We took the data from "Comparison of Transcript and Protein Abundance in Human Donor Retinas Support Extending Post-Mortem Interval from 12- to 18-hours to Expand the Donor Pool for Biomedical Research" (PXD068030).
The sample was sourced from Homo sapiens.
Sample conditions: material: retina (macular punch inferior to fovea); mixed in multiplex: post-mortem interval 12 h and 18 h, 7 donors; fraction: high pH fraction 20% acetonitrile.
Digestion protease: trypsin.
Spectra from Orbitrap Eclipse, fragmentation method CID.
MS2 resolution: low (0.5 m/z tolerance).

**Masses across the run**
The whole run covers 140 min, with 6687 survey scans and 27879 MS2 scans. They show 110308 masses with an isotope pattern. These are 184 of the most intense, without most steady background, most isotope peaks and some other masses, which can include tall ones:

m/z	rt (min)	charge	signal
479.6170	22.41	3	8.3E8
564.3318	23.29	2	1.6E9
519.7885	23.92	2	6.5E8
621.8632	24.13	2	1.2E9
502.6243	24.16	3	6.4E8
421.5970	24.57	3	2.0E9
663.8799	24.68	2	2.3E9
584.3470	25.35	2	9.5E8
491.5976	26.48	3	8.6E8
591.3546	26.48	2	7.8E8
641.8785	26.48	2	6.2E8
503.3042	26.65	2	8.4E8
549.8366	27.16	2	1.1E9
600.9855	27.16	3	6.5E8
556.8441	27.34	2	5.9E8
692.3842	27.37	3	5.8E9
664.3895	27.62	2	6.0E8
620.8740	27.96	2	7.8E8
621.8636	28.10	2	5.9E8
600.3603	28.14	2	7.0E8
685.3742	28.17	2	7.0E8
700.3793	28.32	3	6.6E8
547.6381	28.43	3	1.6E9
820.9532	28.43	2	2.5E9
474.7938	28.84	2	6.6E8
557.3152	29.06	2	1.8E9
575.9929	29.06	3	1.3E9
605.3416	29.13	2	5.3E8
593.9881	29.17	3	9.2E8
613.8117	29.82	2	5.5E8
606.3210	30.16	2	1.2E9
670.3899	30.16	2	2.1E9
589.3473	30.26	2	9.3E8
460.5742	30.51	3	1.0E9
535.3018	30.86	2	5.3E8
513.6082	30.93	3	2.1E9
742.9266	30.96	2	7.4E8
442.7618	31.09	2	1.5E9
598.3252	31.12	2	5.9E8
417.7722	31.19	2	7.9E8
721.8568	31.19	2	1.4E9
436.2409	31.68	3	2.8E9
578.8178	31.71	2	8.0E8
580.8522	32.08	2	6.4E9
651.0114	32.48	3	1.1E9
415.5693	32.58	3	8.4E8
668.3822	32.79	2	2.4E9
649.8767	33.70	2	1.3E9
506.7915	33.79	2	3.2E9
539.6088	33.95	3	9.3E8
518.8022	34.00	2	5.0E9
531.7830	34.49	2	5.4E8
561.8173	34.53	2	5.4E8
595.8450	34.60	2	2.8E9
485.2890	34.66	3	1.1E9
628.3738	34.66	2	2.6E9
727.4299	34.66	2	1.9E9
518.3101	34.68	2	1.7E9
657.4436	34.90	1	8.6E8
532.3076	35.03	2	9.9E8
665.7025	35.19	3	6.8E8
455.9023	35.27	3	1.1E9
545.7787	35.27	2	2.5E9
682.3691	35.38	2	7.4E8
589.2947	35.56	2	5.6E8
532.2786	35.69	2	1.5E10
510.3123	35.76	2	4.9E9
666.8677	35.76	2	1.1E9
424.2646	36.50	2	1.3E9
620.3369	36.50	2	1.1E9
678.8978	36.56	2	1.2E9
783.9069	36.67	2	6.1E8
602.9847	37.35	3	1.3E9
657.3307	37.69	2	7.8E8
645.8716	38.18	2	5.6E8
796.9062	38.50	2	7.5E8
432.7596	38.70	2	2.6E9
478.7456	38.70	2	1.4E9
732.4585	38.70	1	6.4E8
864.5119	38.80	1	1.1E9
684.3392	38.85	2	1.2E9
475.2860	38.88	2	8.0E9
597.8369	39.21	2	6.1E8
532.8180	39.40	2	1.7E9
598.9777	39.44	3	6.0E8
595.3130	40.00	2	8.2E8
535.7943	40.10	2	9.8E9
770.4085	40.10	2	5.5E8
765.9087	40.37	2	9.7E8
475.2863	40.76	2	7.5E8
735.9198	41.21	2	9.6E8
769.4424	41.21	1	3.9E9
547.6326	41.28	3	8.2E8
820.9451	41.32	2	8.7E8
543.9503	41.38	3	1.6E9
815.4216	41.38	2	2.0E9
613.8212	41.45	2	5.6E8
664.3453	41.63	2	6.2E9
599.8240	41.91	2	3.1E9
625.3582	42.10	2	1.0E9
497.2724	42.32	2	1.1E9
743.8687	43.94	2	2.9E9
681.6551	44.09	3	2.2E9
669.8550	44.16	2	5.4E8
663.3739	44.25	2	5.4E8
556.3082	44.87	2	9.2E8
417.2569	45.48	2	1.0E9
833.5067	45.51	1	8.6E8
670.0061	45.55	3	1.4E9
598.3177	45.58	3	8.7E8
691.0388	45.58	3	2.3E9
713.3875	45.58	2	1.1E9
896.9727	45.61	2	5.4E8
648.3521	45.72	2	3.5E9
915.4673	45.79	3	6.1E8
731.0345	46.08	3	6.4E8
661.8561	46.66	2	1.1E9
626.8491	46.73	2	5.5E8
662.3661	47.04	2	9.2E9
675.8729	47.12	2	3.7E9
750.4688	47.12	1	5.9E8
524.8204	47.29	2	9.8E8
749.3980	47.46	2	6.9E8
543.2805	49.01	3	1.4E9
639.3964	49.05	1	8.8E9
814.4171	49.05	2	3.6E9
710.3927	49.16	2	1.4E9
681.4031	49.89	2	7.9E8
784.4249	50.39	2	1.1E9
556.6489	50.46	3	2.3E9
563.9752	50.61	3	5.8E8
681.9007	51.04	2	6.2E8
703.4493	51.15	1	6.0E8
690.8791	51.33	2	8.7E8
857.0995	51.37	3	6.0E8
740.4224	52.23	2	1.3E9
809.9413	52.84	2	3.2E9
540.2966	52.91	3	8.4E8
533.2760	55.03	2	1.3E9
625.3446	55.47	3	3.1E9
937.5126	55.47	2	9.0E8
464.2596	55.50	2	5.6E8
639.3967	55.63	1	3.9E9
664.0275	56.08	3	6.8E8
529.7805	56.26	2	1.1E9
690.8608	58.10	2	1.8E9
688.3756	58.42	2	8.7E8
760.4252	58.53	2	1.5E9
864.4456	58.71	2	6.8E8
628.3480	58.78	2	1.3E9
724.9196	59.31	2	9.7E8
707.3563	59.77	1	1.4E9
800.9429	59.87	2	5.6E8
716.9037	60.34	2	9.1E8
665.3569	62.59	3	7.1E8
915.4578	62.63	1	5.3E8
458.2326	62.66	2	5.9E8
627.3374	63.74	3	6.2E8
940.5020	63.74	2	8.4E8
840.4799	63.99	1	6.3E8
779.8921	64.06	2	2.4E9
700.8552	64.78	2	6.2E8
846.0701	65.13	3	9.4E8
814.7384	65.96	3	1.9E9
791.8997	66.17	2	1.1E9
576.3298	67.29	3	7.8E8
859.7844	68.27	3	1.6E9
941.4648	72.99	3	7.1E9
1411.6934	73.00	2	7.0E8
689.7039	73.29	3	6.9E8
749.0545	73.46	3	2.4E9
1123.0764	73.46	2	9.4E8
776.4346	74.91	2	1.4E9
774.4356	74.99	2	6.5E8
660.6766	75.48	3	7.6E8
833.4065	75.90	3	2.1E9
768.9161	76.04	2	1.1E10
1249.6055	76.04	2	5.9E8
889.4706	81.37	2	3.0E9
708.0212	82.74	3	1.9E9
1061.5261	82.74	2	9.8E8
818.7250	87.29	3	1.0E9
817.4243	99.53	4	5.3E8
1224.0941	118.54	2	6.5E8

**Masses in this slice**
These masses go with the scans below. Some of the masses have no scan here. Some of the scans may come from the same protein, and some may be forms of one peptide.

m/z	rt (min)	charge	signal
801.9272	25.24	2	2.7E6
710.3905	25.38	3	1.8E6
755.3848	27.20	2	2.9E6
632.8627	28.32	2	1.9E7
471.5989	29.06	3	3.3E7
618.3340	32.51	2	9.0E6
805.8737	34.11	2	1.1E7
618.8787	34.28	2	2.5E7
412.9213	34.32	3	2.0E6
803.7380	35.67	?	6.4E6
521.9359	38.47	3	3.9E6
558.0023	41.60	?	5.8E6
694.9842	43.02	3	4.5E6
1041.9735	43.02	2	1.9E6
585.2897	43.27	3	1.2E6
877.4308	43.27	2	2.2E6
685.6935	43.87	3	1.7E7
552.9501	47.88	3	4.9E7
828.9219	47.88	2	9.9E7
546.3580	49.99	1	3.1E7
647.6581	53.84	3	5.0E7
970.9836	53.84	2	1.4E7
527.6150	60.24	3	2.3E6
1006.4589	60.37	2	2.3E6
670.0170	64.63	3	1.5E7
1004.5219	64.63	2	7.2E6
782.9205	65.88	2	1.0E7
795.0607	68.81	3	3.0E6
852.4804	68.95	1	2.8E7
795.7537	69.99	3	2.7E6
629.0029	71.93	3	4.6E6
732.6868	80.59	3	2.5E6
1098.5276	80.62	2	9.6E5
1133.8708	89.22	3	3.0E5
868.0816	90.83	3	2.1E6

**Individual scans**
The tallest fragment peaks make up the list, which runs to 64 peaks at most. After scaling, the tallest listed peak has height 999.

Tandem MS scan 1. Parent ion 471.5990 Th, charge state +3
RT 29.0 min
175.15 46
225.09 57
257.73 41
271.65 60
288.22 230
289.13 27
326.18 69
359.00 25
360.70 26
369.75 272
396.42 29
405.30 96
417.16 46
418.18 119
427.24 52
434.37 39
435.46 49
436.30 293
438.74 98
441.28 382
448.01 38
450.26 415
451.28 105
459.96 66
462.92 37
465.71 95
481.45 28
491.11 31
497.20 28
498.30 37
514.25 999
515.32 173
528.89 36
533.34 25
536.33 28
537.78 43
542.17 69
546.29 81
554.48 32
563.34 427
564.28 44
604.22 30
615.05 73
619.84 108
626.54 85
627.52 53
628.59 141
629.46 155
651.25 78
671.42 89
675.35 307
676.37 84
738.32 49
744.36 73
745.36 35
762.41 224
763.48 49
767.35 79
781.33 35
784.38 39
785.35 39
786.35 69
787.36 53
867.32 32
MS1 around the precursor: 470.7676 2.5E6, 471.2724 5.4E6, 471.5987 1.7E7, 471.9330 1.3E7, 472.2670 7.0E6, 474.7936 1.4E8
Leading candidate: (tmtpro)-IQESHPELR 99%
From: Sideroflexin-1 (SFXN1, Q9H9B4)
Marked peaks: 175.15 (y(1)) | 257.73 (y(4)(2+)) | 288.22 (y(2)) | 326.18 (y(5)(2+)) | 369.75 (y(6)(2+)) | 417.16 (y(3)) | 418.18 (b(1)) | 434.37 (y(7)(2+)) | 441.28 (b(5)-H2O(2+)) | 450.26 (b(5)(2+)) | 465.71 (precursor-H2O(3+)) | 498.30 (y(8)(2+)) | 514.25 (y(4)) | 515.32 (y(4) isotope) | 546.29 (b(2)) | 563.34 (b(7)(2+)) | 619.84 (b(8)(2+)) | 651.25 (y(5)) | 675.35 (b(3)) | 676.37 (b(3) isotope) | 738.32 (y(6)) | 744.36 (b(4)-H2O) | 762.41 (b(4)) | 763.48 (b(4) isotope) | 867.32 (y(7))

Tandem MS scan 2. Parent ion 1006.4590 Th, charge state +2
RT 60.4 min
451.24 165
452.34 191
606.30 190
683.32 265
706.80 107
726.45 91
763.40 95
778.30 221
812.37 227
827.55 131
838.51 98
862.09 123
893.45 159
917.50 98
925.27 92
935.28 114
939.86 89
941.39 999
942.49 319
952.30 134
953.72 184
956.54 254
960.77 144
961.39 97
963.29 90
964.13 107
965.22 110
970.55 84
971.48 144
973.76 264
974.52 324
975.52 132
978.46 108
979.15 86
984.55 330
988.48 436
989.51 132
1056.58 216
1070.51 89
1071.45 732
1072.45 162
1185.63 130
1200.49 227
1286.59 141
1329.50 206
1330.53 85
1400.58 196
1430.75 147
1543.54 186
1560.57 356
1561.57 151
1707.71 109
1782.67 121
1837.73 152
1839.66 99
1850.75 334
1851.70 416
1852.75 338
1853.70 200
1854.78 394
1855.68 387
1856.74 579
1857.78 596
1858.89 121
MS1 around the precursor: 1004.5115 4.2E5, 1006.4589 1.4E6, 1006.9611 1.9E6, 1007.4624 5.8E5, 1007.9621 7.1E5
Leading candidate: (tmtpro)-FC(cam)NTEDEETMYLR 99%
From: STING ER exit protein (STEEP1, Q9H5V9)
Marked peaks: 451.24 (y(3)) | 452.34 (b(1)) | 683.32 (y(5)) | 726.45 (b(3)) | 812.37 (y(6)) | 941.39 (y(7)) | 942.49 (y(7) isotope) | 956.54 (b(5)) | 1056.58 (y(8)) | 1071.45 (b(6)) | 1072.45 (b(6) isotope) | 1185.63 (y(9)) | 1200.49 (b(7)) | 1286.59 (y(10)) | 1329.50 (b(8)) | 1330.53 (b(8) isotope) | 1400.58 (y(11)) | 1543.54 (y(12)-NH3 or b(10)-H2O) | 1560.57 (y(12)) | 1707.71 (b(11)-NH3) | 1837.73 (b(12))

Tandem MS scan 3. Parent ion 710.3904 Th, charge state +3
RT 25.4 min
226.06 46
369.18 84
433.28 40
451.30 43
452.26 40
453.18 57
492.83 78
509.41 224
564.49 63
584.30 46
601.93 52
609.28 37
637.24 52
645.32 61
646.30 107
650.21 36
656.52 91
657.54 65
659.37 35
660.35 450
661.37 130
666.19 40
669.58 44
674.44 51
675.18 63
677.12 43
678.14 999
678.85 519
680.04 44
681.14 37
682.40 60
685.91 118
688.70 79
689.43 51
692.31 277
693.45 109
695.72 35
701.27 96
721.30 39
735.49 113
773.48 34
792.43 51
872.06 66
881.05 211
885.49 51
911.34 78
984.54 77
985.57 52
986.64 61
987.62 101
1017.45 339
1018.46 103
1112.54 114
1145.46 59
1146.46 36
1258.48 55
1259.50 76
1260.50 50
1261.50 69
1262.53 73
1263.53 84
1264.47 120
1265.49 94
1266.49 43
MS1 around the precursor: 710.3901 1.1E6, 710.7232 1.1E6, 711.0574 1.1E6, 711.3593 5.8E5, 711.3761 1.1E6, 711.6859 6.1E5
Leading candidate: (tmtpro)-QVQPQVQPQAHSQPPR 99%
From: Cip1-interacting zinc finger protein (CIZ1, Q9ULV3)
Marked peaks: 369.18 (y(3)) | 433.28 (b(1)) | 509.41 (y(9)(2+)) | 584.30 (y(5)) | 660.35 (b(3)) | 661.37 (b(3) isotope) | 721.30 (y(6)) | 735.49 (y(13)(2+)) | 773.48 (b(11)(2+)) | 792.43 (y(7)) | 881.05 (b(13)(2+)) | 885.49 (b(5)) | 984.54 (b(6)) | 985.57 (b(6) isotope) | 1017.45 (y(9)) | 1018.46 (y(9) isotope) | 1112.54 (b(7)) | 1145.46 (y(10)) | 1146.46 (y(10) isotope)

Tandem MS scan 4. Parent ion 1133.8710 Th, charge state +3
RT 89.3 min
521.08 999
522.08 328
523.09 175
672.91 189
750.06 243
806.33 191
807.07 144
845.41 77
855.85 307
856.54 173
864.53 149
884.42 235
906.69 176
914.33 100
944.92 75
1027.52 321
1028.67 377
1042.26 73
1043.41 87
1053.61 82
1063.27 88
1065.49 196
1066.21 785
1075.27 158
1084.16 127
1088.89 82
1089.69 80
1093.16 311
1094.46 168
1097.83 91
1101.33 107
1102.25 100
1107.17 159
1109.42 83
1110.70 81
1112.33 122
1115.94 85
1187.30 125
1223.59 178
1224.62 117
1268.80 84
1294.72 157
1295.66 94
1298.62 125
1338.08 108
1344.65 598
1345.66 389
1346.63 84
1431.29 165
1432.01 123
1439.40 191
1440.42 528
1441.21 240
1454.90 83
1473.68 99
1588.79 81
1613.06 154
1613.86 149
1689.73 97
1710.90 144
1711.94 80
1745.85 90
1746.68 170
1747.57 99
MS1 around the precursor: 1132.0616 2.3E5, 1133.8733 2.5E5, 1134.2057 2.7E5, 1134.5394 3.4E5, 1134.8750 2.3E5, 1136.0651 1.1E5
Leading candidate: (tmtpro)-TFSDEPLEAGM(ox)IVTDEPGYYEDGAFGIR 90%
From: Xaa-Pro aminopeptidase 1 (XPNPEP1, Q9NQW7)
Marked peaks: 672.91 (y(12)(2+)) | 845.41 (y(15)(2+)) | 855.85 (b(13)(2+)) | 864.53 (y(8)) | 884.42 (b(5)) | 906.69 (b(14)(2+)) | 1027.52 (y(9)) | 1028.67 (b(16)(2+)) | 1053.61 (y(19)(2+)) | 1088.89 (y(20)(2+)) | 1094.46 (b(7)) | 1187.30 (b(19)(2+)) | 1223.59 (b(8)) | 1224.62 (b(8) isotope) | 1268.80 (b(20)(2+)) | 1294.72 (b(9)) | 1295.66 (b(9) isotope) | 1344.65 (y(12)) | 1345.66 (y(12) isotope) | 1454.90 (b(24)(2+)) | 1473.68 (y(13)) | 1588.79 (y(14)) | 1689.73 (y(15)) | 1710.90 (b(13)) | 1711.94 (b(13) isotope)

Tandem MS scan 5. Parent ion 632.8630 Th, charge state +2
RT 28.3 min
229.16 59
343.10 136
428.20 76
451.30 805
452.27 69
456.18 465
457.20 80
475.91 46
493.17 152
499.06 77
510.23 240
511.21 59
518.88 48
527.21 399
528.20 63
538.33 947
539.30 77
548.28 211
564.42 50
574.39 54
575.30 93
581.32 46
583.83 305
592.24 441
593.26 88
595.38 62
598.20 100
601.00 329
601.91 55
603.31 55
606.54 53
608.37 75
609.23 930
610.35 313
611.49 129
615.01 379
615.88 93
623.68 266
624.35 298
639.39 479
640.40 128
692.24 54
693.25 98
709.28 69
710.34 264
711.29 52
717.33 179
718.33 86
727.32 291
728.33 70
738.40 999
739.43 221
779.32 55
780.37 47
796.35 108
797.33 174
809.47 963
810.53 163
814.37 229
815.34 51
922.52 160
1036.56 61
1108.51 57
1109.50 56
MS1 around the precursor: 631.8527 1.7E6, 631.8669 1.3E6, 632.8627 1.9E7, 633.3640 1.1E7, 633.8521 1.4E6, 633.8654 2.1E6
Leading candidate: NNNLAVTSK(tmtpro) 99%
From: V-type proton ATPase subunit C 1 (ATP6V1C1, P21283)
Marked peaks: 229.16 (b(2)) | 343.10 (b(3)) | 428.20 (a(4)) | 451.30 (y(1)) | 452.27 (y(1) isotope) | 456.18 (b(4)) | 457.20 (b(4) isotope) | 510.23 (b(5)-NH3) | 511.21 (b(5)-NH3 isotope) | 518.88 (y(7)(2+)) | 527.21 (b(5)) | 528.20 (b(5) isotope) | 538.33 (y(2)) | 539.30 (y(2) isotope) | 608.37 (b(6)-H2O) | 609.23 (b(6)-NH3) | 610.35 (b(6)-NH3 isotope) | 623.68 (precursor-H2O(2+)) | 639.39 (y(3)) | 640.40 (y(3) isotope) | 709.28 (b(7)-H2O) | 710.34 (b(7)-NH3) | 711.29 (b(7)-NH3 isotope) | 727.32 (b(7)) | 728.33 (b(7) isotope) | 738.40 (y(4)) | 739.43 (y(4) isotope) | 796.35 (b(8)-H2O) | 797.33 (b(8)-NH3) | 809.47 (y(5)) | 810.53 (y(5) isotope) | 814.37 (b(8)) | 815.34 (b(8) isotope) | 922.52 (y(6)) | 1036.56 (y(7))

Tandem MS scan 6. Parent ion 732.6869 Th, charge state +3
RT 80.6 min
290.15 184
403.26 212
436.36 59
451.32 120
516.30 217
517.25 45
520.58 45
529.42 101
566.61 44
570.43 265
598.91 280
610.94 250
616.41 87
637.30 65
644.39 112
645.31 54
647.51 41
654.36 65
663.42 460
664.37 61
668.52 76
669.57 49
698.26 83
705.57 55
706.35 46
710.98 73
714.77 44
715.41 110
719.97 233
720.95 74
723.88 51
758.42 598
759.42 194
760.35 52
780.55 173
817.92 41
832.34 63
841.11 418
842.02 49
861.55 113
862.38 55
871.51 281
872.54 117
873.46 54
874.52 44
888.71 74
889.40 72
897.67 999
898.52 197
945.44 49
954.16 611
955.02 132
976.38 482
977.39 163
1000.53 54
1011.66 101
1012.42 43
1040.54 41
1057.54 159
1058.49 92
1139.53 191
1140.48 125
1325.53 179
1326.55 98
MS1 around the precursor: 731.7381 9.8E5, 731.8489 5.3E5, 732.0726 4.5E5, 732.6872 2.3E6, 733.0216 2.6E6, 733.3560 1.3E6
Leading candidate: (tmtpro)-YDDYDYGEINQLLDR 99%
From: Sestrin-1 (SESN1, Q9Y6P5)
Marked peaks: 290.15 (y(2)) | 403.26 (y(3)) | 436.36 (y(7)(2+)) | 516.30 (y(4)) | 517.25 (y(4) isotope) | 529.42 (y(9)(2+)) | 570.43 (b(6)(2+)) | 598.91 (b(7)(2+)) | 610.94 (y(10)(2+)) | 644.39 (y(5)) | 645.31 (y(5) isotope) | 654.36 (b(8)-H2O(2+)) | 663.42 (b(8)(2+)) | 668.52 (y(11)(2+)) | 698.26 (b(3)) | 710.98 (b(9)-H2O(2+)) | 719.97 (b(9)(2+)) | 758.42 (y(6)) | 759.42 (y(6) isotope) | 841.11 (b(11)(2+)) | 871.51 (y(7)) | 872.54 (y(7) isotope) | 897.67 (b(12)(2+)) | 954.16 (b(13)(2+)) | 976.38 (b(5)) | 977.39 (b(5) isotope) | 1000.53 (y(8)) | 1011.66 (b(14)(2+)) | 1040.54 (y(9)-NH3) | 1057.54 (y(9)) | 1058.49 (y(9) isotope) | 1139.53 (b(6)) | 1140.48 (b(6) isotope) | 1325.53 (b(8)) | 1326.55 (b(8) isotope)

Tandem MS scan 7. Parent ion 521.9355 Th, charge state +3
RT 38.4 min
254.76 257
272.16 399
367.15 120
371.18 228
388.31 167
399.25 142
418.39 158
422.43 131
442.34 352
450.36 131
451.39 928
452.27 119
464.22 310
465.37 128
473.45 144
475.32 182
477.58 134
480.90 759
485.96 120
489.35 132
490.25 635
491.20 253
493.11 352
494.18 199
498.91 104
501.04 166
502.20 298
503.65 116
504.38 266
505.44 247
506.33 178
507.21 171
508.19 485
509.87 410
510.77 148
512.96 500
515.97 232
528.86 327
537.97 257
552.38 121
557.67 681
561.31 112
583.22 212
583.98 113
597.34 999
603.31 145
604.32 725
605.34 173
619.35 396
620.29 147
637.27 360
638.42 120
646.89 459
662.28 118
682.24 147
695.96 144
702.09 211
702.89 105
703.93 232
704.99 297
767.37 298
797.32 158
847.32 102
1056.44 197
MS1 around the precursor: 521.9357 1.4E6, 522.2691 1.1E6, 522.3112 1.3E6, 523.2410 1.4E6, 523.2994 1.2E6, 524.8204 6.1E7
Leading candidate: (tmtpro)-IGEYC(cam)EHVPR 99%
From: AP-3 complex subunit beta-2 (AP3B2, Q13367)
Marked peaks: 254.76 (y(4)(2+)) | 272.16 (y(2)) | 371.18 (y(3)) | 399.25 (y(6)(2+)) | 418.39 (b(1)) | 464.22 (b(5)(2+)) | 475.32 (b(2)) | 480.90 (y(7)(2+)) | 490.25 (y(4)-H2O) | 508.19 (y(4)) | 515.97 (precursor-H2O(3+)) | 528.86 (b(6)(2+)) | 597.34 (b(7)(2+)) | 604.32 (b(3)) | 605.34 (b(3) isotope) | 637.27 (y(5)) | 638.42 (y(5) isotope) | 646.89 (b(8)(2+)) | 767.37 (b(4)) | 797.32 (y(6)) | 1056.44 (b(6))

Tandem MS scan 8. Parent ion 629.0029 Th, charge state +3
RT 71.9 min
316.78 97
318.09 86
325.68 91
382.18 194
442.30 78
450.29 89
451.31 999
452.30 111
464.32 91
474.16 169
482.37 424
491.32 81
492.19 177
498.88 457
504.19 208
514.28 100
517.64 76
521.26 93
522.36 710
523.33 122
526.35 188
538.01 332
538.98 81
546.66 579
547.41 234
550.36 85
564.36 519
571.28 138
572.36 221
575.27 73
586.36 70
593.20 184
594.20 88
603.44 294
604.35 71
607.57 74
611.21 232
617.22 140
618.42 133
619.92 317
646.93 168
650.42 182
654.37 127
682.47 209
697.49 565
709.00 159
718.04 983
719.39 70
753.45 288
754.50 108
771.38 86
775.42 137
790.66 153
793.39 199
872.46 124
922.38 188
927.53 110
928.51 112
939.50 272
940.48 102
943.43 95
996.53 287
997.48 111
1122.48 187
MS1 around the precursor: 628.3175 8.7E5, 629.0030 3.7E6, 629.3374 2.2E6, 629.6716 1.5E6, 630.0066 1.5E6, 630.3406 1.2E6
Leading candidate: SSMSVTSLEAELQAK(tmtpro) 99%
From: Sideroflexin-1 (SFXN1, Q9H9B4)
Marked peaks: 325.68 (y(3)(2+)) | 451.31 (y(1)) | 452.30 (y(1) isotope) | 474.16 (b(5)-H2O) | 482.37 (y(6)(2+)) | 492.19 (b(5)) | 522.36 (y(2)) | 523.33 (y(2) isotope) | 546.66 (y(7)(2+)) | 575.27 (b(6)-H2O) | 593.20 (b(6)) | 594.20 (b(6) isotope) | 603.44 (y(8)(2+)) | 646.93 (y(9)(2+)) | 650.42 (y(3)) | 682.47 (b(13)(2+)) | 697.49 (y(10)(2+)) | 709.00 (b(14)-H2O(2+)) | 718.04 (b(14)(2+)) | 790.66 (y(12)(2+)) | 793.39 (b(8)) | 922.38 (b(9)) | 1122.48 (b(11))

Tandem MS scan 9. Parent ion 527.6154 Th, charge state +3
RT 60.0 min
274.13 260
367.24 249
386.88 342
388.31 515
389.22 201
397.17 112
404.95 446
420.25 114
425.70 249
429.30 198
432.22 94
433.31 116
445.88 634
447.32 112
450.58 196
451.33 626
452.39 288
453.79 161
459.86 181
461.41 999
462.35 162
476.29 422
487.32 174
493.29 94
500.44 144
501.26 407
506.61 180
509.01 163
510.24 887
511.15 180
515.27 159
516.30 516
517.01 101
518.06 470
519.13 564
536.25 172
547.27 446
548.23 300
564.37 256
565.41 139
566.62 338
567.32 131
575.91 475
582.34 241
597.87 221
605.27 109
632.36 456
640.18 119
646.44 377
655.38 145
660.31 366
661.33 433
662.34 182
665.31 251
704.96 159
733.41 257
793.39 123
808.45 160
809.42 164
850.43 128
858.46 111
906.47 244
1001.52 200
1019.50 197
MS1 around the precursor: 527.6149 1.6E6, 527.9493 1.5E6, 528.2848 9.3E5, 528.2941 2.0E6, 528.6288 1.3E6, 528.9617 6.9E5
Leading candidate: (tmtpro)-QLDM(ox)ILDEQR 99%
From: Protein ERGIC-53 (LMAN1, P49257)
Marked peaks: 432.22 (y(3)) | 433.31 (b(1)) | 461.41 (b(5)(2+)) | 518.06 (b(6)(2+) or y(8)(2+)) | 547.27 (y(4)) | 640.18 (b(8)(2+)) | 660.31 (y(5)) | 661.33 (b(3)) | 662.34 (b(3) isotope) | 808.45 (b(4))

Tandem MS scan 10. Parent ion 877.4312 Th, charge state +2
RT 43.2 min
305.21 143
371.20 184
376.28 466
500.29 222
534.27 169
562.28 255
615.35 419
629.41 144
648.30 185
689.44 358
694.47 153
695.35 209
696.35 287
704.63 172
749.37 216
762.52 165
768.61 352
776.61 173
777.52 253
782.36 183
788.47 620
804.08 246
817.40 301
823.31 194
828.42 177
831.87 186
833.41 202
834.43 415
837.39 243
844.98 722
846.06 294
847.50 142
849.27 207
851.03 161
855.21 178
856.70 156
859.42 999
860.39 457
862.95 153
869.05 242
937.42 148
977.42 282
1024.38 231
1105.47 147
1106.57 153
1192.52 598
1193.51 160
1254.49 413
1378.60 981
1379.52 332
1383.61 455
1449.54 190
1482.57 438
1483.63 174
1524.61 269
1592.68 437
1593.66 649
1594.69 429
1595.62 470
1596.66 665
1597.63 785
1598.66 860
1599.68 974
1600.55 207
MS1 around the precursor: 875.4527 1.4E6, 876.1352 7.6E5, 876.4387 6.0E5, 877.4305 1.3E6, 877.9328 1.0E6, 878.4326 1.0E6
Leading candidate: (tmtpro)-AWSQC(cam)STEEVPR 99%
From: Sorbin and SH3 domain-containing protein 2 (SORBS2, O94875)
Marked peaks: 371.20 (y(3)) | 376.28 (b(1)) | 500.29 (y(4)) | 534.27 (a(2)) | 562.28 (b(2)) | 629.41 (y(5)) | 749.37 (a(4)) | 777.52 (b(4)) | 817.40 (y(7)) | 937.42 (b(5)) | 977.42 (y(8)) | 1024.38 (b(6)) | 1105.47 (y(9)) | 1192.52 (y(10)) | 1193.51 (y(10) isotope) | 1254.49 (b(8)) | 1378.60 (y(11)) | 1379.52 (y(11) isotope) | 1383.61 (b(9)) | 1482.57 (b(10)) | 1483.63 (b(10) isotope)

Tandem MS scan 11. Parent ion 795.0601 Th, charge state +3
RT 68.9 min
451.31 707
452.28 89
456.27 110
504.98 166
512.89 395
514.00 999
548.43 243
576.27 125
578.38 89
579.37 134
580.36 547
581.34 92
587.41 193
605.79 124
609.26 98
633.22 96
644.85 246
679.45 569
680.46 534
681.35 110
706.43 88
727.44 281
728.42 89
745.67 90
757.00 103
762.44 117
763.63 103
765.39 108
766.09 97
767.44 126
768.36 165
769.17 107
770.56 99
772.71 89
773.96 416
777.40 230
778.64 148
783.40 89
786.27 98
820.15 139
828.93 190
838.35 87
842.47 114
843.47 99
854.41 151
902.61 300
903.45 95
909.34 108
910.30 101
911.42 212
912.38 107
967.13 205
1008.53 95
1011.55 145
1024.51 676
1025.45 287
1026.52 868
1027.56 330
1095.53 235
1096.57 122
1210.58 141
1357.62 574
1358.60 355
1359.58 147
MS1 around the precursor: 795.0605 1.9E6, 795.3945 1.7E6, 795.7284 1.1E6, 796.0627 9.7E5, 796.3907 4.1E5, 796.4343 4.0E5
Leading candidate: (tmtpro)-ASDFEGIADM(ox)PSDFEK(tmtpro) 99%
From: 5'-3' exoribonuclease 2 (XRN2, Q9H0D6)
Marked peaks: 451.31 (y(1)) | 452.28 (y(1) isotope) | 512.89 (b(7)(2+)) | 514.00 (y(6)(2+)) | 548.43 (b(8)(2+)) | 578.38 (b(3)) | 580.36 (y(2)) | 581.34 (y(2) isotope) | 587.41 (y(7)(2+)) | 605.79 (b(9)(2+)) | 644.85 (y(8)(2+)) | 679.45 (b(10)(2+)) | 727.44 (y(3)) | 728.42 (y(3) isotope) | 762.44 (b(12)-H2O(2+)) | 765.39 (y(11)(2+)) | 828.93 (b(13)(2+)) | 842.47 (y(4)) | 854.41 (b(5)) | 902.61 (b(14)(2+)) | 911.42 (b(6)) | 912.38 (b(6) isotope) | 967.13 (b(15)(2+)) | 1008.53 (y(6)-H2O) | 1024.51 (b(7)) | 1025.45 (b(7) isotope) | 1026.52 (y(6)) | 1027.56 (y(6) isotope) | 1095.53 (b(8)) | 1096.57 (b(8) isotope) | 1210.58 (b(9)) | 1357.62 (b(10)) | 1358.60 (b(10) isotope)

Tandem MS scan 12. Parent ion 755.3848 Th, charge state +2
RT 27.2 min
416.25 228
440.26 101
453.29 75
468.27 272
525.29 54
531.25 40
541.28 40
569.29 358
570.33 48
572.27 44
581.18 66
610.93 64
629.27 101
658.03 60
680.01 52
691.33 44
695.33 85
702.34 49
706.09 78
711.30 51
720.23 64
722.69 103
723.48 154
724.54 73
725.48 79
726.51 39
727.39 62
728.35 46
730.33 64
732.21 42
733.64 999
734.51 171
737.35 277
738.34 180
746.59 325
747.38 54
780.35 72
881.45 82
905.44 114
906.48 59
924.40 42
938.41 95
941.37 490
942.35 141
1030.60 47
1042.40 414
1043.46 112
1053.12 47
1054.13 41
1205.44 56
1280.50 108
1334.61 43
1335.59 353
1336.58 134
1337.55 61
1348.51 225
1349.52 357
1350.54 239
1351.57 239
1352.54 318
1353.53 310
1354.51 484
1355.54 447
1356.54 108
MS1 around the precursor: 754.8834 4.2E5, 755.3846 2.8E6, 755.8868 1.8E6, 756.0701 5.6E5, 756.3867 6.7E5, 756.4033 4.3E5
Leading candidate: (tmtpro)-YTPNTGPNADR 99%
From: MAM domain-containing glycosylphosphatidylinositol anchor protein 2 (MDGA2, Q7Z553)
Marked peaks: 440.26 (a(1)) | 468.27 (b(1)) | 541.28 (a(2)) | 569.29 (b(2)) | 570.33 (b(2) isotope) | 572.27 (y(5)) | 629.27 (y(6)) | 730.33 (y(7)) | 746.59 (precursor-H2O(2+)) | 780.35 (b(4)) | 881.45 (b(5)) | 924.40 (y(9)-NH3) | 938.41 (b(6)) | 941.37 (y(9)) | 942.35 (y(9) isotope) | 1042.40 (y(10)) | 1043.46 (y(10) isotope) | 1335.59 (b(10)) | 1336.58 (b(10) isotope)

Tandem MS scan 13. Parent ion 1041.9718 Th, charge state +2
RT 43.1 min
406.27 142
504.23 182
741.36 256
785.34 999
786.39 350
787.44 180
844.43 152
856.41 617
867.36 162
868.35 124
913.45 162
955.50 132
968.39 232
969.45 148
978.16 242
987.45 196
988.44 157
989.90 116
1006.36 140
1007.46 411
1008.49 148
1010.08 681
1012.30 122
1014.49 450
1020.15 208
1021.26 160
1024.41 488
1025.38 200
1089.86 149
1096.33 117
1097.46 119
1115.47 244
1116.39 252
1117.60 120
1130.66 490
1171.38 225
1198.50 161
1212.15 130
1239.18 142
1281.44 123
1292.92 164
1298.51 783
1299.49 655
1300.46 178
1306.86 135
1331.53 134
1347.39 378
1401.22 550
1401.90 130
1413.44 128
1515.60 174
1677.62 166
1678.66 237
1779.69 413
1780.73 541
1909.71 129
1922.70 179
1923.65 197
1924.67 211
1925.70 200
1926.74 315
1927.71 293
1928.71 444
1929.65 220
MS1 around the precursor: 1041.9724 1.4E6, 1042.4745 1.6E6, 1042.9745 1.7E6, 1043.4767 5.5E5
Leading candidate: (tmtpro)-TYTDAMQTYNGNDER 99%
From: Tetraspanin-7 (TSPAN7, P41732)
Marked peaks: 406.27 (b(1)) | 785.34 (b(4)) | 786.39 (b(4) isotope) | 856.41 (b(5)) | 867.36 (y(7)) | 968.39 (y(8)) | 987.45 (b(6)) | 988.44 (b(6) isotope) | 1096.33 (y(9)) | 1097.46 (b(7)-H2O) | 1115.47 (b(7)) | 1198.50 (b(8)-H2O) | 1281.44 (y(11)-NH3) | 1298.51 (y(11)) | 1299.49 (y(11) isotope) | 1413.44 (y(12)) | 1677.62 (y(14)) | 1779.69 (b(13)) | 1780.73 (b(13) isotope)

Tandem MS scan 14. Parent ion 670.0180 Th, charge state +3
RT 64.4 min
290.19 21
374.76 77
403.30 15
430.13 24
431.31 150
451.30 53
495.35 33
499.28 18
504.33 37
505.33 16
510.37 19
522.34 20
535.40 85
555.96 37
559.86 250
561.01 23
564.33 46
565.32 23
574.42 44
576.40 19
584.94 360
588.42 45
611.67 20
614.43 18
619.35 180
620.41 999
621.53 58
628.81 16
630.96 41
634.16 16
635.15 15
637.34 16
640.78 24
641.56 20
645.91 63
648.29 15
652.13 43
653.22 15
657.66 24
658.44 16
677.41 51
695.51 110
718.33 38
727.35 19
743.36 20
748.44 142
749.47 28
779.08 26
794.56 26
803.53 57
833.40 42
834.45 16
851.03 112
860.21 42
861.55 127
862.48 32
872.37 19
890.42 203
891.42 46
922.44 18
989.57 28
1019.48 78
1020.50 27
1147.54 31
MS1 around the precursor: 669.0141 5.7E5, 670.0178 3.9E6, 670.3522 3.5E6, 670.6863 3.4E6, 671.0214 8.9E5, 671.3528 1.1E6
Leading candidate: (tmtpro)-C(cam)VIALQEGDVDTLDR 99%
From: Catenin alpha-2 (CTNNA2, P26232)
Marked peaks: 290.19 (y(2)) | 431.31 (b(5)(2+)) | 504.33 (y(4)) | 505.33 (y(4) isotope) | 559.86 (b(7)(2+)) | 564.33 (b(2)) | 574.42 (y(10)(2+)) | 588.42 (b(8)(2+)) | 619.35 (y(5)) | 630.96 (y(11)(2+)) | 645.91 (b(9)(2+)) | 677.41 (b(3)) | 695.51 (b(10)(2+)) | 718.33 (y(6)) | 748.44 (b(4)) | 749.47 (b(4) isotope) | 794.56 (b(12)-H2O(2+)) | 803.53 (b(12)(2+)) | 833.40 (y(7)) | 834.45 (y(7) isotope) | 851.03 (b(13)-H2O(2+)) | 861.55 (b(5)) | 862.48 (b(5) isotope) | 890.42 (y(8)) | 891.42 (y(8) isotope) | 989.57 (b(6)) | 1019.48 (y(9)) | 1020.50 (y(9) isotope) | 1147.54 (y(10))

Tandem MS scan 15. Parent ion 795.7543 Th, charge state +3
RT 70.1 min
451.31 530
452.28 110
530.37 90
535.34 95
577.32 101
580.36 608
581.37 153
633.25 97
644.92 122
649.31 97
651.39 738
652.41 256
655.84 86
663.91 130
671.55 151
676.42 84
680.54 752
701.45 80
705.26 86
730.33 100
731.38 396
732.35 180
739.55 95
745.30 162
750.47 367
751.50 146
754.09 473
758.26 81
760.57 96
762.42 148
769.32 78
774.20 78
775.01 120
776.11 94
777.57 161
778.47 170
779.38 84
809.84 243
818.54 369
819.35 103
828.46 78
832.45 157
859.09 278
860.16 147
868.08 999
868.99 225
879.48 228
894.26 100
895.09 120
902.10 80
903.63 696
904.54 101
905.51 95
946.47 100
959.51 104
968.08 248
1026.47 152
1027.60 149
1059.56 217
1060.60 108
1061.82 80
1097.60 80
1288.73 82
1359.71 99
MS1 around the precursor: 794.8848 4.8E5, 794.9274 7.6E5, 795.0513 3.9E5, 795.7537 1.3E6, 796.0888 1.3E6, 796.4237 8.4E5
Leading candidate: (tmtpro)-DDPVTNLNN(deam)AFEVAEK(tmtpro) 55%; alternatively (tmtpro)-DDPVTNLN(deam)NAFEVAEK(tmtpro) 45%
Too few site-determining ions to place the modification firmly.
From: Alpha-actinin-4 (ACTN4, O43707)
Marked peaks under the best match: 451.31 (y(1)) | 452.28 (y(1) isotope) | 535.34 (b(2)) | 580.36 (y(2)) | 581.37 (y(2) isotope) | 644.92 (b(9)(2+)) | 651.39 (y(3)) | 652.41 (y(3) isotope) | 663.91 (y(9)(2+)) | 671.55 (b(10)-H2O(2+)) | 680.54 (b(10)(2+)) | 731.38 (b(4)) | 732.35 (b(4) isotope) | 750.47 (y(4)) | 751.50 (y(4) isotope) | 754.09 (b(11)(2+)) | 769.32 (y(11)-NH3(2+)) | 777.57 (y(11)(2+)) | 818.54 (b(12)(2+)) | 832.45 (b(5)) | 859.09 (b(13)-H2O(2+)) | 868.08 (b(13)(2+)) | 879.48 (y(5)) | 903.63 (b(14)(2+)) | 946.47 (b(6)) | 968.08 (b(15)(2+)) | 1026.47 (y(6)) | 1059.56 (b(7)) | 1060.60 (b(7) isotope) | 1097.60 (y(7)) | 1288.73 (b(9)) | 1359.71 (b(10))

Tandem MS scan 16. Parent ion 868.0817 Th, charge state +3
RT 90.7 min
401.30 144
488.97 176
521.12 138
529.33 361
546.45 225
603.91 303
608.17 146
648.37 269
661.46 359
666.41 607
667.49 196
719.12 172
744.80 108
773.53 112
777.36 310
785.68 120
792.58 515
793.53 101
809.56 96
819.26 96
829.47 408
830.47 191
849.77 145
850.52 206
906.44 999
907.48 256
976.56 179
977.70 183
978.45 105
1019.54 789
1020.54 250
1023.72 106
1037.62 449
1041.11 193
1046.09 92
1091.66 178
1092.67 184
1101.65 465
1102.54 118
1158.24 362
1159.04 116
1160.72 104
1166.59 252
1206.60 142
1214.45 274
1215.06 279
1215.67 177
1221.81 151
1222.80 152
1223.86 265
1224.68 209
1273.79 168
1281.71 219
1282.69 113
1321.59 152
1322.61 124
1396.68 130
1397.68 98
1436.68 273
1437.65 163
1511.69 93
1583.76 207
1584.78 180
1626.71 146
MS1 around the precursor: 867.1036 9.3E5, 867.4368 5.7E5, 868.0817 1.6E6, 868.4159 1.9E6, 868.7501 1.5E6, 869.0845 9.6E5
Leading candidate: (tmtpro)-DLDEEIFDDDDFYHQLLR 99%
From: Protein AATF (AATF, Q9NY61)
Marked peaks: 401.30 (y(3)) | 488.97 (y(7)(2+)) | 529.33 (y(4)) | 546.45 (y(8)(2+)) | 603.91 (y(9)(2+)) | 648.37 (b(3)) | 661.46 (y(10)(2+)) | 666.41 (y(5)) | 667.49 (y(5) isotope) | 719.12 (y(11)(2+)) | 777.36 (b(4)) | 792.58 (y(12)(2+)) | 829.47 (y(6)) | 830.47 (y(6) isotope) | 906.44 (b(5)) | 907.48 (b(5) isotope) | 976.56 (y(7)) | 1019.54 (b(6)) | 1020.54 (b(6) isotope) | 1037.62 (b(14)(2+)) | 1091.66 (y(8)) | 1101.65 (b(15)(2+)) | 1158.24 (b(16)(2+)) | 1166.59 (b(7)) | 1206.60 (y(9)) | 1214.45 (b(17)(2+)) | 1281.71 (b(8)) | 1282.69 (b(8) isotope) | 1321.59 (y(10)) | 1322.61 (y(10) isotope) | 1396.68 (b(9)) | 1397.68 (b(9) isotope) | 1436.68 (y(11)) | 1437.65 (y(11) isotope) | 1511.69 (b(10)) | 1583.76 (y(12)) | 1584.78 (y(12) isotope) | 1626.71 (b(11))

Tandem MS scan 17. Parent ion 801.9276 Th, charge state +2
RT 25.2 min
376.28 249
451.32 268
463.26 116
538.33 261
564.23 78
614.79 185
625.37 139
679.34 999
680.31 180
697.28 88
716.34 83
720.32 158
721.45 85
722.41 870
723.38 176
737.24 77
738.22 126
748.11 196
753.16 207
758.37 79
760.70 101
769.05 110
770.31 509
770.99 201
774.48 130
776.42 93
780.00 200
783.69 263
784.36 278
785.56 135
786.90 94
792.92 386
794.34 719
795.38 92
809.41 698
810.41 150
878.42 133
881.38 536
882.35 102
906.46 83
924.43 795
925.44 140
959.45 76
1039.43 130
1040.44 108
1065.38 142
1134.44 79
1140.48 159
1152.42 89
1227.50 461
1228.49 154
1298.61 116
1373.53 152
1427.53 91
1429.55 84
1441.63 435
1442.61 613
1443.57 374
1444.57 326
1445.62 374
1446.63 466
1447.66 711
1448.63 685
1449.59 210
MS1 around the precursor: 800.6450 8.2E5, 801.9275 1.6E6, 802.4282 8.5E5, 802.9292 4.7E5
Leading candidate: (tmtpro)-ASTDN(deam)SPSSK(tmtpro) 99%
From: Neuromodulin (GAP43, P17677)
Marked peaks: 376.28 (b(1)) | 451.32 (y(1)) | 463.26 (b(2)) | 538.33 (y(2)) | 564.23 (b(3)) | 625.37 (y(3)) | 679.34 (b(4)) | 680.31 (b(4) isotope) | 722.41 (y(4)) | 723.38 (y(4) isotope) | 776.42 (b(5)-H2O) | 792.92 (precursor-H2O(2+)) | 794.34 (b(5)) | 795.38 (b(5) isotope) | 809.41 (y(5)) | 810.41 (y(5) isotope) | 881.38 (b(6)) | 882.35 (b(6) isotope) | 906.46 (y(6)-H2O) | 924.43 (y(6)) | 925.44 (y(6) isotope) | 1039.43 (y(7)) | 1040.44 (y(7) isotope) | 1065.38 (b(8)) | 1134.44 (b(9)-H2O) | 1140.48 (y(8)) | 1152.42 (b(9)) | 1227.50 (y(9)) | 1228.49 (y(9) isotope)

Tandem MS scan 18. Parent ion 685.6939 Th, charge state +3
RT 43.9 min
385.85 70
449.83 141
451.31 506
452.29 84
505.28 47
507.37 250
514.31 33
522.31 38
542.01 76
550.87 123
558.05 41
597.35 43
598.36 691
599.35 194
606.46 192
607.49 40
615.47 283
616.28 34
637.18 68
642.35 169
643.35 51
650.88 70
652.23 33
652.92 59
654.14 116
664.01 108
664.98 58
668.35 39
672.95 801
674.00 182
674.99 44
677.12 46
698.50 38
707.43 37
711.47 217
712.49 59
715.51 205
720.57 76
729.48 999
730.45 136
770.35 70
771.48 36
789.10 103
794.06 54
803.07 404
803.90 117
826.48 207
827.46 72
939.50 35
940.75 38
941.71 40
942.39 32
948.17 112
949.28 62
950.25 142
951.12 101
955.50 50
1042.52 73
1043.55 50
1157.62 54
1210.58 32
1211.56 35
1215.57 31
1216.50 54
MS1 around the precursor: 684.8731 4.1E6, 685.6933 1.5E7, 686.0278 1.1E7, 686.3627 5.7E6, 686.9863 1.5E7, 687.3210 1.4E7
Leading candidate: (tmtpro)-AEHQQDSEDLFK(tmtpro) 99%
From: SUN domain-containing protein 2 (SUN2, Q9UH99)
Marked peaks: 449.83 (b(5)(2+)) | 451.31 (y(1)) | 452.29 (y(1) isotope) | 505.28 (b(2)) | 507.37 (b(6)(2+)) | 550.87 (b(7)(2+)) | 598.36 (y(2)) | 599.35 (y(2) isotope) | 606.46 (b(8)-H2O(2+)) | 615.47 (b(8)(2+)) | 642.35 (b(3)) | 664.01 (b(9)-H2O(2+)) | 672.95 (b(9)(2+)) | 707.43 (y(9)(2+)) | 711.47 (y(3)) | 712.49 (y(3) isotope) | 729.48 (b(10)(2+)) | 770.35 (b(4)) | 771.48 (b(4) isotope) | 803.07 (b(11)(2+)) | 826.48 (y(4)) | 827.46 (y(4) isotope) | 955.50 (y(5)) | 1042.52 (y(6)) | 1043.55 (y(6) isotope) | 1157.62 (y(7)) | 1211.56 (b(8)-H2O)

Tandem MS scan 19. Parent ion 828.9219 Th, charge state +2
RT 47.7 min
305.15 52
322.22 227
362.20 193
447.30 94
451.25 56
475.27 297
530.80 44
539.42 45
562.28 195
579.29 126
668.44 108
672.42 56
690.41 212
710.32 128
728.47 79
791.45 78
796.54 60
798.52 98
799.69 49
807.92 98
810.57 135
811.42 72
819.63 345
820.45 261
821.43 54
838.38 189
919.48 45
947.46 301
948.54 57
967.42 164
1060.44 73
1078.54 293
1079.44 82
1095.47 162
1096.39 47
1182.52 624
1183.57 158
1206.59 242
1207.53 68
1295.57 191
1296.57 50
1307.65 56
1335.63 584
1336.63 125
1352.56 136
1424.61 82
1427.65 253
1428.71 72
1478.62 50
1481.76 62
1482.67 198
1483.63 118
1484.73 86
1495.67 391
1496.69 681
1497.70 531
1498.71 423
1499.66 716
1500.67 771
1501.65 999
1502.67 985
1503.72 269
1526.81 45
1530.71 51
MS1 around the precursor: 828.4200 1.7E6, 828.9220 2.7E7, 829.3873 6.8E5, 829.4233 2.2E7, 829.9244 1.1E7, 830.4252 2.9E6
Leading candidate: (tmtpro)-GISQEQMQEFR 99%
From: Alpha-actinin-4 (ACTN4, O43707)
Marked peaks: 305.15 (y(2)-NH3) | 322.22 (y(2)) | 362.20 (b(1)) | 447.30 (a(2)) | 451.25 (y(3)) | 475.27 (b(2)) | 539.42 (y(8)-H2O(2+)) | 562.28 (b(3)) | 579.29 (y(4)) | 672.42 (b(4)-H2O) | 690.41 (b(4)) | 710.32 (y(5)) | 791.45 (a(5)) | 838.38 (y(6)) | 919.48 (a(6)) | 947.46 (b(6)) | 948.54 (b(6) isotope) | 967.42 (y(7)) | 1060.44 (b(7)-H2O) | 1078.54 (b(7)) | 1079.44 (b(7) isotope) | 1095.47 (y(8)) | 1096.39 (y(8) isotope) | 1182.52 (y(9)) | 1183.57 (y(9) isotope) | 1206.59 (b(8)) | 1207.53 (b(8) isotope) | 1295.57 (y(10)) | 1296.57 (y(10) isotope) | 1307.65 (a(9)) | 1335.63 (b(9)) | 1336.63 (b(9) isotope) | 1482.67 (b(10)) | 1483.63 (b(10) isotope)

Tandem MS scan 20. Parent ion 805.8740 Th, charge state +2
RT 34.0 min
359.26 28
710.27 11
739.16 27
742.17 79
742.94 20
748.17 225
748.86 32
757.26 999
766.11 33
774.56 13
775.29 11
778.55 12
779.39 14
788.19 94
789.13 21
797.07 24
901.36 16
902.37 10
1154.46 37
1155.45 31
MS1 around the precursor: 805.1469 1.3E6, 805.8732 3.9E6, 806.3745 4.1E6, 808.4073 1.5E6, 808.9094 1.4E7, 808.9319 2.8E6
Leading candidate: (tmtpro)-SFTSSSPSS(ph)PSR 70%; alternatively (tmtpro)-SFTSSSPS(ph)SPSR 15%; alternatively something else 15%
Too few site-determining ions to place the modification firmly.
From: Sorbin and SH3 domain-containing protein 2 (SORBS2, O94875)
Marked peaks under the best match: 359.26 (y(3)) | 757.26 (precursor-H3PO4(2+)) | 901.36 (b(6)) | 902.37 (b(6) isotope) | 1154.46 (b(9)-H3PO4) | 1155.45 (b(9)-H3PO4 isotope)

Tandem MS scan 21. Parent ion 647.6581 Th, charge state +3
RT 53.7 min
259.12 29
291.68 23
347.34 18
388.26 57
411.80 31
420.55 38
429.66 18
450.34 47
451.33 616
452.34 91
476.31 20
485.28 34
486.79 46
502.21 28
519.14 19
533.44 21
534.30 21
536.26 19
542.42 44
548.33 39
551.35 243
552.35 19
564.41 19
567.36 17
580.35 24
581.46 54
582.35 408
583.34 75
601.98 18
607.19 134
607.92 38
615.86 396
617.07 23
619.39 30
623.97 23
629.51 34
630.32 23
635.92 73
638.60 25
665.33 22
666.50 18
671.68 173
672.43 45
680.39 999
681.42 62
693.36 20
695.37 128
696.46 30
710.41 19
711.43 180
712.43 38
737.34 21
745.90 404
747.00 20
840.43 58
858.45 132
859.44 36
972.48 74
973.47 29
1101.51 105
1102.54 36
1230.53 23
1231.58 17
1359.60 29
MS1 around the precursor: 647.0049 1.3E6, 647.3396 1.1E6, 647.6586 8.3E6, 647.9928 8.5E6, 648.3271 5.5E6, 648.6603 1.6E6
Leading candidate: (tmtpro)-DFQYNEEEMK(tmtpro) 99%
From: V-type proton ATPase subunit C 1 (ATP6V1C1, P21283)
Marked peaks: 291.68 (y(2)(2+)) | 451.33 (y(1)) | 452.34 (y(1) isotope) | 476.31 (y(5)-H2O(2+)) | 485.28 (y(5)(2+)) | 486.79 (b(5)(2+)) | 551.35 (b(6)(2+)) | 567.36 (b(2)) | 582.35 (y(2)) | 583.34 (y(2) isotope) | 607.19 (b(7)-H2O(2+) or b(7)-NH3(2+)) | 615.86 (b(7)(2+)) | 623.97 (y(7)(2+)) | 671.68 (b(8)-H2O(2+) or b(8)-NH3(2+)) | 680.39 (b(8)(2+)) | 695.37 (b(3)) | 696.46 (b(3) isotope) | 711.43 (y(3)) | 712.43 (y(3) isotope) | 745.90 (b(9)(2+)) | 858.45 (b(4)) | 859.44 (b(4) isotope) | 972.48 (b(5)) | 973.47 (b(5) isotope) | 1101.51 (b(6)) | 1102.54 (b(6) isotope) | 1230.53 (b(7)) | 1231.58 (b(7) isotope) | 1359.60 (b(8))

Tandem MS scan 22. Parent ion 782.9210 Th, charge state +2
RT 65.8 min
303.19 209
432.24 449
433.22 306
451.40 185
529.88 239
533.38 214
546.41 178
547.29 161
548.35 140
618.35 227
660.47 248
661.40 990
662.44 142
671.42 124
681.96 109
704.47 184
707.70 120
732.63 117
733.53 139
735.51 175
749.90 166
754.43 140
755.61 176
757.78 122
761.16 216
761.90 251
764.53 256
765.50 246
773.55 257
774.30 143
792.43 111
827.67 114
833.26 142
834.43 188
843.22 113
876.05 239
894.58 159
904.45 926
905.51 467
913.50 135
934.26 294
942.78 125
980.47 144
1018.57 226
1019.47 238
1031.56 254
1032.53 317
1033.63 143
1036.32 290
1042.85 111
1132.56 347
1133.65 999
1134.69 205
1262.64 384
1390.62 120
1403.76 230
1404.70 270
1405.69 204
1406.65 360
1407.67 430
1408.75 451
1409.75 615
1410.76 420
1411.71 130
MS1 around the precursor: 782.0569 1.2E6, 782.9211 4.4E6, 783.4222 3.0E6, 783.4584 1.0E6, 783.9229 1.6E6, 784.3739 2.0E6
Compared with scan 9, the neutral mass is about 16.00 Da lighter. Recurring here: that scan's b(3), y(3), y(4) and y(5). Moved by the same mass: that scan's b(4) to 792.43.
Leading candidate: (tmtpro)-QLDMILDEQR 99%
From: Protein ERGIC-53 (LMAN1, P49257)
Marked peaks: 303.19 (y(2)) | 432.24 (y(3)) | 546.41 (b(2)) | 547.29 (y(4)) | 660.47 (y(5)) | 661.40 (b(3)) | 662.44 (b(3) isotope) | 764.53 (a(4)) | 773.55 (y(6)) | 792.43 (b(4)) | 904.45 (y(7)) | 1018.57 (b(6)) | 1019.47 (y(8)) | 1132.56 (y(9)) | 1133.65 (b(7)) | 1134.69 (b(7) isotope) | 1262.64 (b(8)) | 1390.62 (b(9))

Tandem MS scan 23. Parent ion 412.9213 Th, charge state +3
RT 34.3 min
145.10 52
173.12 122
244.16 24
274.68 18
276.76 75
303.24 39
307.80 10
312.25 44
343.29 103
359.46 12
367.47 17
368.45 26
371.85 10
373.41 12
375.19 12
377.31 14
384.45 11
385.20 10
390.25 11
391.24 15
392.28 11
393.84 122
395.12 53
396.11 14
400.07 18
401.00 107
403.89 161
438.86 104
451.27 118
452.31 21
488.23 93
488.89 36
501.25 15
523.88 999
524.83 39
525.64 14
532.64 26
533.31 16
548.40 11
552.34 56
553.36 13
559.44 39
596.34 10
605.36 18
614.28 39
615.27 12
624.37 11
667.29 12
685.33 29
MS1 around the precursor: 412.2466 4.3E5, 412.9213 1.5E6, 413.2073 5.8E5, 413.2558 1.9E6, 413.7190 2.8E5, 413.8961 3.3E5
Leading candidate: TAAVSAIATK(tmtpro) 99%
From: Ketimine reductase mu-crystallin (CRYM, Q14894)
Marked peaks: 145.10 (a(2)) | 173.12 (b(2)) | 244.16 (b(3)) | 276.76 (y(2)(2+)) | 312.25 (y(3)(2+)) | 343.29 (b(8)(2+) or b(4)) | 393.84 (b(9)(2+)) | 438.86 (y(6)-H2O(2+)) | 451.27 (y(1)) | 452.31 (y(1) isotope) | 488.23 (y(7)-H2O(2+)) | 523.88 (y(8)-H2O(2+)) | 552.34 (y(2)) | 553.36 (y(2) isotope) | 559.44 (y(9)-H2O(2+)) | 614.28 (b(7)) | 615.27 (b(7) isotope) | 685.33 (b(8))

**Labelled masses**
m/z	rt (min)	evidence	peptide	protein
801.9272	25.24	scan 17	(tmtpro)-ASTDN(deam)SPSSK(tmtpro)	GAP43
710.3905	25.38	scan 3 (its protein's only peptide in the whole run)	(tmtpro)-QVQPQVQPQAHSQPPR	CIZ1 (rests on one peptide)
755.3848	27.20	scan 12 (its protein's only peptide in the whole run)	(tmtpro)-YTPNTGPNADR	MDGA2 (rests on one peptide)
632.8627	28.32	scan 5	NNNLAVTSK(tmtpro)	ATP6V1C1
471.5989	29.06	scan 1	(tmtpro)-IQESHPELR	SFXN1
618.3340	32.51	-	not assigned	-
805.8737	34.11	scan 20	(tmtpro)-SFTSSSPSS(ph)PSR (site uncertain)	SORBS2
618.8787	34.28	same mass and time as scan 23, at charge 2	TAAVSAIATK(tmtpro)	CRYM
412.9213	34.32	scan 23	TAAVSAIATK(tmtpro)	CRYM
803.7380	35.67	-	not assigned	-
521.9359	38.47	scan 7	(tmtpro)-IGEYC(cam)EHVPR	AP3B2
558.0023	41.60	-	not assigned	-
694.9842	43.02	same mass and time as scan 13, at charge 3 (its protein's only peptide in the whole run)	(tmtpro)-TYTDAMQTYNGNDER	TSPAN7 (rests on one peptide)
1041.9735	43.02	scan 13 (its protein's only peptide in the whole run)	(tmtpro)-TYTDAMQTYNGNDER	TSPAN7 (rests on one peptide)
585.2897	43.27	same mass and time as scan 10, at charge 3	(tmtpro)-AWSQC(cam)STEEVPR	SORBS2
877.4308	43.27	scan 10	(tmtpro)-AWSQC(cam)STEEVPR	SORBS2
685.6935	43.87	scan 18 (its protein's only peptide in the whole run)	(tmtpro)-AEHQQDSEDLFK(tmtpro)	SUN2 (rests on one peptide)
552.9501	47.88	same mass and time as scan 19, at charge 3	(tmtpro)-GISQEQMQEFR	ACTN4
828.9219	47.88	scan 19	(tmtpro)-GISQEQMQEFR	ACTN4
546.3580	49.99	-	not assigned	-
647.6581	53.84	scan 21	(tmtpro)-DFQYNEEEMK(tmtpro)	ATP6V1C1
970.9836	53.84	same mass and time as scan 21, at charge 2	(tmtpro)-DFQYNEEEMK(tmtpro)	ATP6V1C1
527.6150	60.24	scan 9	(tmtpro)-QLDM(ox)ILDEQR	LMAN1
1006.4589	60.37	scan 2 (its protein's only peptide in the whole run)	(tmtpro)-FC(cam)NTEDEETMYLR	STEEP1 (rests on one peptide)
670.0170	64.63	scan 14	(tmtpro)-C(cam)VIALQEGDVDTLDR	CTNNA2
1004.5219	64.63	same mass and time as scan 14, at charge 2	(tmtpro)-C(cam)VIALQEGDVDTLDR	CTNNA2
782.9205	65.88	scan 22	(tmtpro)-QLDMILDEQR	LMAN1
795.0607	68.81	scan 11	(tmtpro)-ASDFEGIADM(ox)PSDFEK(tmtpro)	XRN2
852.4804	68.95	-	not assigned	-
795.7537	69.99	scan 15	(tmtpro)-DDPVTNLNN(deam)AFEVAEK(tmtpro) (site uncertain)	ACTN4
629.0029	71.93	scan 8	SSMSVTSLEAELQAK(tmtpro)	SFXN1
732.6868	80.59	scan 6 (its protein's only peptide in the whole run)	(tmtpro)-YDDYDYGEINQLLDR	SESN1 (rests on one peptide)
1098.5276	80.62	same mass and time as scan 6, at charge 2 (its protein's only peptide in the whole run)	(tmtpro)-YDDYDYGEINQLLDR	SESN1 (rests on one peptide)
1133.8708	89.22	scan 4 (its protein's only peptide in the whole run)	(tmtpro)-TFSDEPLEAGM(ox)IVTDEPGYYEDGAFGIR	XPNPEP1 (rests on one peptide)
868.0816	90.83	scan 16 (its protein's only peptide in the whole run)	(tmtpro)-DLDEEIFDDDDFYHQLLR	AATF (rests on one peptide)

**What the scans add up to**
- Scans 1 and 8: 2 peptides of Sideroflexin-1 (SFXN1, Q9H9B4). These scans cover residues 291-314 of its 322 residues.
- Scans 5 and 21: 2 peptides of V-type proton ATPase subunit C 1 (ATP6V1C1, P21283). These scans cover residues 29-37 and 250-259 of its 382 residues.
- Scans 10 and 20: 2 peptides of Sorbin and SH3 domain-containing protein 2 (SORBS2, O94875). These scans cover residues 294-305 and 492-503 of its 1100 residues.
- Scans 15 and 19: 2 peptides of Alpha-actinin-4 (ACTN4, O43707). These scans cover residues 218-233 and 761-771 of its 911 residues.